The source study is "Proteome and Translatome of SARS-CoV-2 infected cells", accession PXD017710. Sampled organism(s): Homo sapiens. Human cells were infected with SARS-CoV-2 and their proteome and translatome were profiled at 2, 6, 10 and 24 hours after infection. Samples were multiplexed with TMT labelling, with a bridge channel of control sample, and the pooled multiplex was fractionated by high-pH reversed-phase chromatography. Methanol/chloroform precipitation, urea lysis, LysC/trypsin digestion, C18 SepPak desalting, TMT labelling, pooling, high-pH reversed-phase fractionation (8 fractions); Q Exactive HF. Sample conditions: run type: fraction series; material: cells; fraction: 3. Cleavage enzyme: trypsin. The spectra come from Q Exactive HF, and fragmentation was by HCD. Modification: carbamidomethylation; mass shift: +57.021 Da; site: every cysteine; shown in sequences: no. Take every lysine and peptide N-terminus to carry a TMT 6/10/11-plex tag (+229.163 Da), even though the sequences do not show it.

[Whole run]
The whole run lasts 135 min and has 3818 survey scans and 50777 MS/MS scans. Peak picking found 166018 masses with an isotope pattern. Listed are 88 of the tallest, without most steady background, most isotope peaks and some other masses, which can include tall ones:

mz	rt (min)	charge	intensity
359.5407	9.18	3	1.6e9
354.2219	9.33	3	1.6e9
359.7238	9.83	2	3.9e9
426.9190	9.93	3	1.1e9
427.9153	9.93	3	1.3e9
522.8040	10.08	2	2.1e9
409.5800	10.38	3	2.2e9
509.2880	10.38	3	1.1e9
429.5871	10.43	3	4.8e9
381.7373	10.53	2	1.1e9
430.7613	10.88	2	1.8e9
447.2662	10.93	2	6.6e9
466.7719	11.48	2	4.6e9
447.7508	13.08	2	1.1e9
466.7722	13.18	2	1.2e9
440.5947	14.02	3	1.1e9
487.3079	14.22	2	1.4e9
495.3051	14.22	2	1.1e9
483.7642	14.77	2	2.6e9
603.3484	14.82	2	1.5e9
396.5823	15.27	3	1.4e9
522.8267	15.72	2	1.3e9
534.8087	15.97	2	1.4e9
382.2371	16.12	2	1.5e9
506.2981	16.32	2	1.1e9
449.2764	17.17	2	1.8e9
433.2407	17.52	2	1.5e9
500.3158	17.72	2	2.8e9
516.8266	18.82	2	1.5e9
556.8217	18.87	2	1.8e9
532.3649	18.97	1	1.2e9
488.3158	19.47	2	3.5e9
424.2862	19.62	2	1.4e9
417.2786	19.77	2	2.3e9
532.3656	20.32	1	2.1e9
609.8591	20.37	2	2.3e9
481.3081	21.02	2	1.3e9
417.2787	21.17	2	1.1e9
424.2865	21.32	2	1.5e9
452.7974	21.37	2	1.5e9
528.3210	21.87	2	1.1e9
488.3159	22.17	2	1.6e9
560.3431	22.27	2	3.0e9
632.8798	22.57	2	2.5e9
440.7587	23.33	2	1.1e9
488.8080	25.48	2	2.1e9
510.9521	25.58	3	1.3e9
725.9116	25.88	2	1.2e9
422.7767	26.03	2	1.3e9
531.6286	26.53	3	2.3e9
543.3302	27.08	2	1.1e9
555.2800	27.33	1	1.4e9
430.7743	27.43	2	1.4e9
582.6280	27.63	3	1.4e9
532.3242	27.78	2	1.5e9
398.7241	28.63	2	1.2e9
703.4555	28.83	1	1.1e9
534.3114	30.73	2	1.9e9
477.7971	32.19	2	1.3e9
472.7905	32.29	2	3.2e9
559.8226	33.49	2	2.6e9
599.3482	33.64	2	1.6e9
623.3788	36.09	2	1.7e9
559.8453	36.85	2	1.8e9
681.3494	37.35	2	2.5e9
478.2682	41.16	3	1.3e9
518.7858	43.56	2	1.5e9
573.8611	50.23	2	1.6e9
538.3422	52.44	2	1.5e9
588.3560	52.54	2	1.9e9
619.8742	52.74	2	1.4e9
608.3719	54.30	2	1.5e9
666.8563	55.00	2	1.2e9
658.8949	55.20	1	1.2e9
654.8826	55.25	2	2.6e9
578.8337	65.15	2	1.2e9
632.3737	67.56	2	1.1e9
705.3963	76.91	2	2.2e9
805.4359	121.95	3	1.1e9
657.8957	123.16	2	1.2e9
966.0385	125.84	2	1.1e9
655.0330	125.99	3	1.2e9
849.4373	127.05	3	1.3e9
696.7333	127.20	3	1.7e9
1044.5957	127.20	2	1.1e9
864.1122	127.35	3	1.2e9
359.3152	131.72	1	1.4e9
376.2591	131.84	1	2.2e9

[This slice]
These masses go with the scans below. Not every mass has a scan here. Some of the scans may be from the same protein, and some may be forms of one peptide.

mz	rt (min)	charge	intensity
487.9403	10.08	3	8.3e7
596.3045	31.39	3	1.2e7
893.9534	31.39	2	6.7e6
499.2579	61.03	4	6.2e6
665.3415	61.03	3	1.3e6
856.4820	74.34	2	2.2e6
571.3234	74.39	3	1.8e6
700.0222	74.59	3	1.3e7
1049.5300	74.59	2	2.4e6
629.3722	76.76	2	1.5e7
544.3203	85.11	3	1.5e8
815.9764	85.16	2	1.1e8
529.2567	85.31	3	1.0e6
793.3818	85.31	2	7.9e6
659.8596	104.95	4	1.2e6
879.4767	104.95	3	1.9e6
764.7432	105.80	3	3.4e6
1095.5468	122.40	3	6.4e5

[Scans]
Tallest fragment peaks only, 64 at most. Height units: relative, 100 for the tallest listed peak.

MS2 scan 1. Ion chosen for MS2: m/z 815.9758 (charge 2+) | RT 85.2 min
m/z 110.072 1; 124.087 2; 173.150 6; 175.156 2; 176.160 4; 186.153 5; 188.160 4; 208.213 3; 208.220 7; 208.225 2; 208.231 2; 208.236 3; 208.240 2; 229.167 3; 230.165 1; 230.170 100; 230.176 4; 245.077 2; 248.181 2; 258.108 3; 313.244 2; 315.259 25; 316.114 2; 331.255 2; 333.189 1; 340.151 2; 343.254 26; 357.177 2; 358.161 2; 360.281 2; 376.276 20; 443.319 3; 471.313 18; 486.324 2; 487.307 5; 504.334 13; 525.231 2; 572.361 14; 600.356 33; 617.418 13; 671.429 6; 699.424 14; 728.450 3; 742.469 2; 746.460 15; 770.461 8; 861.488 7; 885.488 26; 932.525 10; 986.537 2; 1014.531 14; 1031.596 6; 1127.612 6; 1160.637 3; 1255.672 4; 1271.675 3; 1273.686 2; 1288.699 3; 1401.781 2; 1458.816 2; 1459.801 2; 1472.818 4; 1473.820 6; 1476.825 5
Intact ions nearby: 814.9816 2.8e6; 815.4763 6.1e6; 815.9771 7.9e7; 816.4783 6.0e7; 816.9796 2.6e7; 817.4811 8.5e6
Likeliest peptide: IQEVADELQK 99%
Protein: ADP-ribosylation factor 4 (ARF4, P18085)
Explained peaks: {"tag ion": 230.170, "internal-DE": 245.077, "internal-QE": 258.108, "a1+": 315.259, "internal-ADE": 316.114, "internal-DEL-H2O": 340.151, "b1+": 343.254, "internal-QEV": 357.177, "internal-DEL": 358.161, "y1+": 376.276, "a2+": 443.319, "b2+": 471.313, "y2-H2O+": 486.324, "y2-NH3+": 487.307, "y2+": 504.334, "a3+": 572.361, "b3+": 600.356, "y3+": 617.418, "a4+": 671.429, "b4+": 699.424, "y4-H2O+": 728.450, "a5+": 742.469, "y4+": 746.460, "b5+": 770.461, "y5+": 861.488, "b6+": 885.488, "y6+": 932.525, "a7+": 986.537, "b7+": 1014.531, "y7+": 1031.596, "b8+": 1127.612, "y8+": 1160.637, "b9+": 1255.672, "y9-NH3+": 1271.675, "y9+": 1288.699}

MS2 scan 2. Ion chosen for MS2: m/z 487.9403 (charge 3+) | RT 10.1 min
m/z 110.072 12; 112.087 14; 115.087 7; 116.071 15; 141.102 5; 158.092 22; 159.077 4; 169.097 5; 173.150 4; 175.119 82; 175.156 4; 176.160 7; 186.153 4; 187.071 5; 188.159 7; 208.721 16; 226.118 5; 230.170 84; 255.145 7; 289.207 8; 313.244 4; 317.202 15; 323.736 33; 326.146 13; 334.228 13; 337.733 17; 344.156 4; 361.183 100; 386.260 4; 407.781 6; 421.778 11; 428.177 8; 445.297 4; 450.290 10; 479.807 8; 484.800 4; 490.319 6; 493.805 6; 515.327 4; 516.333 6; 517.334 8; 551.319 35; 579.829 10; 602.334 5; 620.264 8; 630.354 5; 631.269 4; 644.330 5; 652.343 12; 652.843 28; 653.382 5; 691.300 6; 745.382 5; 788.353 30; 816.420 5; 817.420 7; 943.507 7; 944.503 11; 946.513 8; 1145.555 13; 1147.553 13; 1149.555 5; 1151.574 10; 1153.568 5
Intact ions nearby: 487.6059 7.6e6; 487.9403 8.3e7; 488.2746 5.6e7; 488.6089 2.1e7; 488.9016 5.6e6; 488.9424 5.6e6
Likeliest peptide: SKPAGSDGER 99%
Protein: Heterogeneous nuclear ribonucleoprotein U-like protein 2 (HNRNPUL2, Q1KMD3)
Explained peaks: {"immonium R-NH3": 112.087, "internal-PA-CO": 141.102, "y1-NH3+": 158.092, "internal-GE-CO": 159.077, "internal-PA": 169.097, "y1+": 175.119, "internal-GE": 187.071, "internal-PAG": 226.118, "tag ion": 230.170, "a1+": 289.207, "b1+": 317.202, "b2++": 337.733, "y3-NH3+": 344.156, "y3+": 361.183, "b3++": 386.260, "b4++": 421.778, "internal-PAGSD": 428.177, "b5++": 450.290, "b6-H2O++": 484.800, "b6++": 493.805, "b7++": 551.319, "b8++": 579.829, "y6+": 620.264, "y7+": 691.300, "y8+": 788.353}

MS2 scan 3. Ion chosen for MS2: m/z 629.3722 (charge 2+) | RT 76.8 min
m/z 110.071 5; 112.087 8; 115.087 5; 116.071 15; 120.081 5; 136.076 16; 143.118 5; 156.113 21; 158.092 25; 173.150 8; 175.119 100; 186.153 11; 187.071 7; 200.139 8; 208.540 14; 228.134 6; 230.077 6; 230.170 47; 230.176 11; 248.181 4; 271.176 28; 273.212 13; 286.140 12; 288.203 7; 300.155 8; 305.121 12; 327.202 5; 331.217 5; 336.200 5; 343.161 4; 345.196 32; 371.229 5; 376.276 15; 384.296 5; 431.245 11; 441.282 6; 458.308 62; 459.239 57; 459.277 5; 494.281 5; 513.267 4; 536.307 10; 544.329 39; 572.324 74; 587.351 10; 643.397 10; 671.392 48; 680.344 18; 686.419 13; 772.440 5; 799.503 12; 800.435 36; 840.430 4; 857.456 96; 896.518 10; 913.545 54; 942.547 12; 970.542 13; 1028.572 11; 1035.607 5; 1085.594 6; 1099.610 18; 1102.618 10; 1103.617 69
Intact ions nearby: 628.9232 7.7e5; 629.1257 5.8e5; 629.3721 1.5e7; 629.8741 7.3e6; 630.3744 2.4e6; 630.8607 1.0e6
Likeliest peptide: DNIVEGIIR 99%
Protein: Importin-8 (IPO8, O15397)
Explained peaks: {"immonium R-NH3": 112.087, "y1-NH3+": 158.092, "y1+": 175.119, "internal-EG": 187.071, "internal-NI-CO": 200.139, "internal-NI": 228.134, "tag ion": 230.170, "y2-NH3+": 271.176, "internal-VEG": 286.140, "y2+": 288.203, "internal-EGI": 300.155, "internal-NIV": 327.202, "b1+": 345.196, "a2+": 431.245, "y4-NH3+": 441.282, "y4+": 458.308, "b2+": 459.239, "a3+": 544.329, "b3+": 572.324, "y5+": 587.351, "a4+": 643.397, "b4+": 671.392, "y6+": 686.419, "a5+": 772.440, "y7+": 799.503, "b5+": 800.435, "b6-NH3+": 840.430, "b6+": 857.456, "y8-NH3+": 896.518, "y8+": 913.545, "a7+": 942.547, "b7+": 970.542}

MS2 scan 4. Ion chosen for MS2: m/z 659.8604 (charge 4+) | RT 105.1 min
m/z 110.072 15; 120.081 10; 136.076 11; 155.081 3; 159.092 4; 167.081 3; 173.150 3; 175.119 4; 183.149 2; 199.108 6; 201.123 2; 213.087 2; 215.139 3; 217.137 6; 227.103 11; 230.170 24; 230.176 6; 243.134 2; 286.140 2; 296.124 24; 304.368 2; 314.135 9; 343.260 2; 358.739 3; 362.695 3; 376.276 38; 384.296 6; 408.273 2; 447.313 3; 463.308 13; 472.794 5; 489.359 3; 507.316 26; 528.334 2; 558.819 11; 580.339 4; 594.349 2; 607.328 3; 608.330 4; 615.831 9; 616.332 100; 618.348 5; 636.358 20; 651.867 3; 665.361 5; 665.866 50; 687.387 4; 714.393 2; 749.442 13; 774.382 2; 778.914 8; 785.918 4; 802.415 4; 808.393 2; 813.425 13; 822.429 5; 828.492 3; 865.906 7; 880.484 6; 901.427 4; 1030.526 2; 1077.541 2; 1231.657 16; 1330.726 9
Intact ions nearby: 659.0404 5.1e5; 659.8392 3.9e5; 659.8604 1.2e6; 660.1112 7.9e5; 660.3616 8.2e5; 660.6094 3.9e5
Likeliest peptide: KEVEGDDVPESIMLEMK 99%
Protein: Heterogeneous nuclear ribonucleoprotein U-like protein 2 (HNRNPUL2, Q1KMD3)
Explained peaks: {"internal-PE-CO": 199.108, "internal-SI": 201.123, "internal-LE-CO": 215.139, "internal-PE": 227.103, "tag ion": 230.170, "internal-LE": 243.134, "internal-VEG": 286.140, "internal-PES-H2O": 296.124, "internal-PES": 314.135, "b2++": 358.739, "y1+": 376.276, "b3++": 408.273, "b4++": 472.794, "y2+": 507.316, "b6++": 558.819, "b7-H2O++": 607.328, "b7++": 616.332, "y3-H2O+": 618.348, "y3+": 636.358, "b8++": 665.866, "b9++": 714.393, "y4+": 749.442, "b10++": 778.914, "b11-H2O++": 813.425, "b11++": 822.429, "y5+": 880.484, "b7+": 1231.657, "b8+": 1330.726}

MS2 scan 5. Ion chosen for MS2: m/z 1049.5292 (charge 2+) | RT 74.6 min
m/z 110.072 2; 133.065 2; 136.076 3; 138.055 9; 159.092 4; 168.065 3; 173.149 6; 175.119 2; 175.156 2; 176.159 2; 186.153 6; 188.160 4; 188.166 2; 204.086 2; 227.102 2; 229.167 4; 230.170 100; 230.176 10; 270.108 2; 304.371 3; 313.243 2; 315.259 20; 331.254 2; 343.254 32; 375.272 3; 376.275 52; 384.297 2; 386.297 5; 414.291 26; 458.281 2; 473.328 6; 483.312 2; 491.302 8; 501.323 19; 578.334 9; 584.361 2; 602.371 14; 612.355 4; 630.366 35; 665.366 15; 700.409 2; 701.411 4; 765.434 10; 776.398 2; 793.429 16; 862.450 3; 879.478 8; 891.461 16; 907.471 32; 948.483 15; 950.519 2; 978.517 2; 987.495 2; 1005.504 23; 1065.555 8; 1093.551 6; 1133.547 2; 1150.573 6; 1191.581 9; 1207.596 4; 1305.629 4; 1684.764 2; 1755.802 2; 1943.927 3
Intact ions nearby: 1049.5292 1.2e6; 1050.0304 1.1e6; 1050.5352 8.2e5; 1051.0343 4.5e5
Likeliest peptide: LASEYNWGGPESSDK 99%
Protein: N-terminal kinase-like protein (SCYL1, Q96KG9)
Explained peaks: {"immonium Y": 136.076, "immonium W": 159.092, "internal-PE": 227.102, "tag ion": 230.170, "a1+": 315.259, "b1+": 343.254, "y1+": 376.275, "a2+": 386.297, "b2+": 414.291, "a3+": 473.328, "b3-H2O+": 483.312, "y2+": 491.302, "b3+": 501.323, "y3+": 578.334, "a4+": 602.371, "b4-H2O+": 612.355, "b4+": 630.366, "y4+": 665.366, "a5+": 765.434, "y5-H2O+": 776.398, "b5+": 793.429, "a6+": 879.478, "y6+": 891.461, "b6+": 907.471, "y7+": 948.483, "y8-H2O+": 987.495, "y8+": 1005.504, "a7+": 1065.555, "b7+": 1093.551, "b8-NH3+": 1133.547, "b8+": 1150.573, "y9+": 1191.581, "b9+": 1207.596, "y10+": 1305.629, "y13+": 1684.764, "y14+": 1755.802}

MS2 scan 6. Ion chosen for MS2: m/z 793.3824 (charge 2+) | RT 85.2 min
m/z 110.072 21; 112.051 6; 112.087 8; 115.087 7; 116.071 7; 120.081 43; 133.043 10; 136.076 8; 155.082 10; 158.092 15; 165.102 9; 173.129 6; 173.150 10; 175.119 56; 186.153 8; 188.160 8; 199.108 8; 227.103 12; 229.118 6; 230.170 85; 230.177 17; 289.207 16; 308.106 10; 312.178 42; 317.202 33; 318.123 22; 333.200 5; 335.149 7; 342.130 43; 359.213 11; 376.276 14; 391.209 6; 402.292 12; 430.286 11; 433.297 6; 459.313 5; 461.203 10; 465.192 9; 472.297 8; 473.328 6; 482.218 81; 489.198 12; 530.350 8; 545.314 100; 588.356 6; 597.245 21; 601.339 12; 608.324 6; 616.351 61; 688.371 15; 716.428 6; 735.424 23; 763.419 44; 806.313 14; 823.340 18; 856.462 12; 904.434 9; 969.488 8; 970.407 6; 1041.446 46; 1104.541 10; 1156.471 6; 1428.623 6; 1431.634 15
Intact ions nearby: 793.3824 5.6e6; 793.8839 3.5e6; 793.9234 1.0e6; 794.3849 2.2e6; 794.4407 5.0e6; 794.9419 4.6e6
Likeliest peptide: SLDAFPEDFCR 99%
Protein: N-terminal kinase-like protein (SCYL1, Q96KG9)
Explained peaks: {"immonium R-NH3": 112.087, "immonium F": 120.081, "immonium C(cam)": 133.043, "y1-NH3+": 158.092, "y1+": 175.119, "internal-PE-CO": 199.108, "internal-PE": 227.103, "internal-LD": 229.118, "tag ion": 230.170, "a1+": 289.207, "internal-FC": 308.106, "b1+": 317.202, "y2-NH3+": 318.123, "y2+": 335.149, "internal-PED": 342.130, "a2+": 402.292, "b2+": 430.286, "y3-NH3+": 465.192, "y3+": 482.218, "internal-FPED": 489.198, "b3+": 545.314, "a4+": 588.356, "y4+": 597.245, "b4+": 616.351, "a5+": 735.424, "b5+": 763.419, "y6-NH3+": 806.313, "y6+": 823.340, "y7+": 970.407, "y8+": 1041.446, "b8+": 1104.541, "y9+": 1156.471}

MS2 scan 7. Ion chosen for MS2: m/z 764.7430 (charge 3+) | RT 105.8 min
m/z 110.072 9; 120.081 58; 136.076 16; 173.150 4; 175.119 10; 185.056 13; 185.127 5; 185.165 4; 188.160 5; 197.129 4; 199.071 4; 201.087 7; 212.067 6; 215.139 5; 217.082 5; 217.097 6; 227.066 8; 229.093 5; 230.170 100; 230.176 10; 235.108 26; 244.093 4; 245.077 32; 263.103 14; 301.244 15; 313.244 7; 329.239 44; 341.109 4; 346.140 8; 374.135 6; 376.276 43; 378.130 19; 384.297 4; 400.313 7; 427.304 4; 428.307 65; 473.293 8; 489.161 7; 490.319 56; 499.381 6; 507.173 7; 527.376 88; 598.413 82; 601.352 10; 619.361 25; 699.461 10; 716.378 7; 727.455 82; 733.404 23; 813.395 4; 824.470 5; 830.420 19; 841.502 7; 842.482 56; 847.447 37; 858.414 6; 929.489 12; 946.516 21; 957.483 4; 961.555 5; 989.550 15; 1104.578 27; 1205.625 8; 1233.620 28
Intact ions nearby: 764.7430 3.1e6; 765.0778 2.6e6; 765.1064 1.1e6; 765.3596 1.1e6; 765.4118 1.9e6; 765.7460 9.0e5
Likeliest peptide: no confident match

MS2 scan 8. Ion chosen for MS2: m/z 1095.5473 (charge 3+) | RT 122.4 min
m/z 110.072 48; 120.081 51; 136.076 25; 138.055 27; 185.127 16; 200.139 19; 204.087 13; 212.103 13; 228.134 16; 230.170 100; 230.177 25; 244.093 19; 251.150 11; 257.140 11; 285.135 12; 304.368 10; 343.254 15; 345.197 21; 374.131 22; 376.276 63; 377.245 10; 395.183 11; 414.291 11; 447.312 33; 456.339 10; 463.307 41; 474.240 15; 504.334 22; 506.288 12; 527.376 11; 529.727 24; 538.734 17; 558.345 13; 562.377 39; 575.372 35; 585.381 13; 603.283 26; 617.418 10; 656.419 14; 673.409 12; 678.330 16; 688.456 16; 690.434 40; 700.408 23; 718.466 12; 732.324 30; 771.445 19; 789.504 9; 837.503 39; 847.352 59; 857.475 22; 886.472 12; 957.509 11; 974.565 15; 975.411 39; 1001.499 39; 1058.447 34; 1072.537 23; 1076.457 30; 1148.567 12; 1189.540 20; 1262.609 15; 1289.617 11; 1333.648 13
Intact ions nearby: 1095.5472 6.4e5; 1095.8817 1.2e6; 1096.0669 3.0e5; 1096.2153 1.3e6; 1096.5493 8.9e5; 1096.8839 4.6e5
Likeliest peptide: DEEEDQTLVNLDTYTSDLHFQVSK 99%
Protein: Heterogeneous nuclear ribonucleoprotein U-like protein 2 (HNRNPUL2, Q1KMD3)
Explained peaks: {"immonium H": 110.072, "immonium F": 120.081, "immonium Y": 136.076, "internal-NL-CO": 200.139, "internal-NL": 228.134, "tag ion": 230.170, "internal-DQ": 244.093, "internal-LH": 251.150, "internal-HF-CO": 257.140, "internal-HF": 285.135, "b1+": 345.197, "y1+": 376.276, "y2+": 463.307, "b2+": 474.240, "y3+": 562.377, "b3+": 603.283, "y4-NH3+": 673.409, "y4+": 690.434, "b4+": 732.324, "y5+": 837.503, "b5+": 847.352, "y6+": 974.565, "b6+": 975.411, "b7-H2O+": 1058.447, "b7+": 1076.457, "b8+": 1189.540}

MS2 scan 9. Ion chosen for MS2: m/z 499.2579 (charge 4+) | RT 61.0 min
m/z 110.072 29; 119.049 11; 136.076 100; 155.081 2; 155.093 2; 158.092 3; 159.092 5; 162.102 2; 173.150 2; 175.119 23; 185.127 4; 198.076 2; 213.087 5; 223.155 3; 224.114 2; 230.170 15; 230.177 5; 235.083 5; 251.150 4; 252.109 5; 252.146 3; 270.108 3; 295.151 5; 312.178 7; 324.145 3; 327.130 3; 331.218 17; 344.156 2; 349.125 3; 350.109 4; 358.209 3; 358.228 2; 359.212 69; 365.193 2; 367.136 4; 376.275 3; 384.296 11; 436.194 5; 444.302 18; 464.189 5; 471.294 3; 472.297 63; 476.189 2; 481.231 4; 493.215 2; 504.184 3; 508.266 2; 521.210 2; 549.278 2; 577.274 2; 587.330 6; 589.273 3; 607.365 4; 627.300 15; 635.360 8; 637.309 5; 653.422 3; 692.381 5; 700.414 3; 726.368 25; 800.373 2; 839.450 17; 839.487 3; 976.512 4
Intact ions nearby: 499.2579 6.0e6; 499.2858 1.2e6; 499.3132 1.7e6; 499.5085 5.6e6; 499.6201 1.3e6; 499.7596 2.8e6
Likeliest peptide: ELYGPDNHLVEWHR 99%
Protein: SWI/SNF-related matrix-associated actin-dependent regulator of chromatin subfamily D member 2 (SMARCD2, Q92925)
Explained peaks: {"immonium H": 110.072, "immonium Y": 136.076, "internal-GP": 155.081, "y1-NH3+": 158.092, "immonium W": 159.092, "y1+": 175.119, "internal-PD": 213.087, "internal-HL-CO": 223.155, "internal-NH-CO": 224.114, "tag ion": 230.170, "internal-HL": 251.150, "internal-NH": 252.109, "internal-GPD": 270.108, "y2-NH3+": 295.151, "y2+": 312.178, "internal-WH": 324.145, "internal-PDN": 327.130, "a1+": 331.218, "b1+": 359.212, "internal-NHL": 365.193, "internal-DNH": 367.136, "a2+": 444.302, "internal-PDNH": 464.189, "b2+": 472.297, "y3-NH3+": 481.231, "internal-PDNHL": 577.274, "a3+": 607.365, "y4+": 627.300, "b3+": 635.360, "b4+": 692.381, "y5+": 726.368, "y6+": 839.450, "y7+": 976.512}

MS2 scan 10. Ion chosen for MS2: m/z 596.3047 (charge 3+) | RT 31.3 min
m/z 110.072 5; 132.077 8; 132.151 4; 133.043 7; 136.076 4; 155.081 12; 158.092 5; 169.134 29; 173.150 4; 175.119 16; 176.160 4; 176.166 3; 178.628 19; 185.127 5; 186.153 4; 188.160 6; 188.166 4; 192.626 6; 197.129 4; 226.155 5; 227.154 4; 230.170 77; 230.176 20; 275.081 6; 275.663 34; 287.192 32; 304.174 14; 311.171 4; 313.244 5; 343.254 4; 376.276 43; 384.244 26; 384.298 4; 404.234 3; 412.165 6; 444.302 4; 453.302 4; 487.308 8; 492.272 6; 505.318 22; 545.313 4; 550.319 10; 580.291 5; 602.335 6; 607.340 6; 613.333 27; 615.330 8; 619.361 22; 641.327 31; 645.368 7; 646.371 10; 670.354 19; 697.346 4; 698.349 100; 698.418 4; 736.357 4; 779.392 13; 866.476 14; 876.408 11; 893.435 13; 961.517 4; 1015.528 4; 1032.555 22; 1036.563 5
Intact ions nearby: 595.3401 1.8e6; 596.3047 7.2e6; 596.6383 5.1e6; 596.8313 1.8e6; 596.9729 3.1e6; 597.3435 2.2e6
Likeliest peptide: GPPCGPVNCNEK 99%
Protein: Proteasome activator complex subunit 1 (PSME1, Q06323)
Explained peaks: {"immonium C(cam)": 133.043, "tag ion": 230.170, "b1+": 287.192, "internal-PVN": 311.171, "y1+": 376.276, "b2+": 384.244, "internal-PPCG": 412.165, "a3+": 453.302, "y2-H2O+": 487.308, "y2+": 505.318, "y3-NH3+": 602.335, "a4+": 613.333, "y3+": 619.361, "b4+": 641.327, "a5+": 670.354, "b5+": 698.349, "y4+": 779.392, "y5-NH3+": 876.408, "y5+": 893.435}

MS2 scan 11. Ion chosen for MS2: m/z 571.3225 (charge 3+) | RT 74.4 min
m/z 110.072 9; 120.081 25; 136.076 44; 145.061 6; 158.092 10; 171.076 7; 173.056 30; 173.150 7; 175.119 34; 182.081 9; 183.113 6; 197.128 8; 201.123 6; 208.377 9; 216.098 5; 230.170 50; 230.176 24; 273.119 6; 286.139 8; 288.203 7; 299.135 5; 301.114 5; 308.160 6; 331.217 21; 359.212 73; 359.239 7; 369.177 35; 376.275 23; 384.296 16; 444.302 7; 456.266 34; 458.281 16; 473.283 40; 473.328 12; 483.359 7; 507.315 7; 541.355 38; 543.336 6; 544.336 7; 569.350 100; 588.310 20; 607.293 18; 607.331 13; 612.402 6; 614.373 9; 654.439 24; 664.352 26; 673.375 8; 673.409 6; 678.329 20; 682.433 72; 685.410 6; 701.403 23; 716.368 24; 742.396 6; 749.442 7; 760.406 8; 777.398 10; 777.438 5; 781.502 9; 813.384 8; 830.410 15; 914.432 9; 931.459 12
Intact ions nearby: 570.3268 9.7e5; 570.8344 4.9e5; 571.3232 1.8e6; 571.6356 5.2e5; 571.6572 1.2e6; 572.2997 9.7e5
Likeliest peptide: EPLLVTNGADNALR 99%
Protein: WD repeat-containing protein 36 (WDR36, Q8NI36)
Explained peaks: {"y1-NH3+": 158.092, "y1+": 175.119, "internal-VT-H2O": 183.113, "internal-VT": 201.123, "internal-TN": 216.098, "tag ion": 230.170, "internal-TNG": 273.119, "y2+": 288.203, "internal-ADN": 301.114, "a1+": 331.217, "b1+": 359.212, "y3+": 359.239, "b2+": 456.266, "y4+": 473.283, "a3+": 541.355, "b3+": 569.350, "y5+": 588.310, "a4+": 654.439, "b4+": 682.433, "y7+": 716.368, "b5+": 781.502, "y8-NH3+": 813.384, "y8+": 830.410, "y9-NH3+": 914.432, "y9+": 931.459}

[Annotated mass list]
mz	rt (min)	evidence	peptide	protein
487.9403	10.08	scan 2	SKPAGSDGER	HNRNPUL2
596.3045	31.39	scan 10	GPPCGPVNCNEK	PSME1
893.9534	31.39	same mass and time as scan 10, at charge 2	GPPCGPVNCNEK	PSME1
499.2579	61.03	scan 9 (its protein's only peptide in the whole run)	ELYGPDNHLVEWHR	SMARCD2 (rests on one peptide)
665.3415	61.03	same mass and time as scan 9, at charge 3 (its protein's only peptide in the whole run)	ELYGPDNHLVEWHR	SMARCD2 (rests on one peptide)
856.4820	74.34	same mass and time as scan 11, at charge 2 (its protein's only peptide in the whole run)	EPLLVTNGADNALR	WDR36 (rests on one peptide)
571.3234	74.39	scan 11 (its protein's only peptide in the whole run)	EPLLVTNGADNALR	WDR36 (rests on one peptide)
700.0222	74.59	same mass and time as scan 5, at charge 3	LASEYNWGGPESSDK	SCYL1
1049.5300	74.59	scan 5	LASEYNWGGPESSDK	SCYL1
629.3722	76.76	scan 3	DNIVEGIIR	IPO8
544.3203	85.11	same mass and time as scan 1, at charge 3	IQEVADELQK	ARF4
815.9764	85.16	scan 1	IQEVADELQK	ARF4
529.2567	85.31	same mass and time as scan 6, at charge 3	SLDAFPEDFCR	SCYL1
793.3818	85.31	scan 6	SLDAFPEDFCR	SCYL1
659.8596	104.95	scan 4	KEVEGDDVPESIMLEMK	HNRNPUL2
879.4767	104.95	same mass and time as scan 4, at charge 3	KEVEGDDVPESIMLEMK	HNRNPUL2
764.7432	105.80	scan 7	unlabelled	-
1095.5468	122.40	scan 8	DEEEDQTLVNLDTYTSDLHFQVSK	HNRNPUL2

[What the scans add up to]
- Scans 2, 4 and 8: 3 peptides of Heterogeneous nuclear ribonucleoprotein U-like protein 2 (HNRNPUL2, Q1KMD3). These scans cover residues 188-197, 238-261 and 577-593 of its 747 residues.
- Scans 5 and 6: 2 peptides of N-terminal kinase-like protein (SCYL1, Q96KG9). These scans cover residues 300-310 and 721-735 of its 808 residues.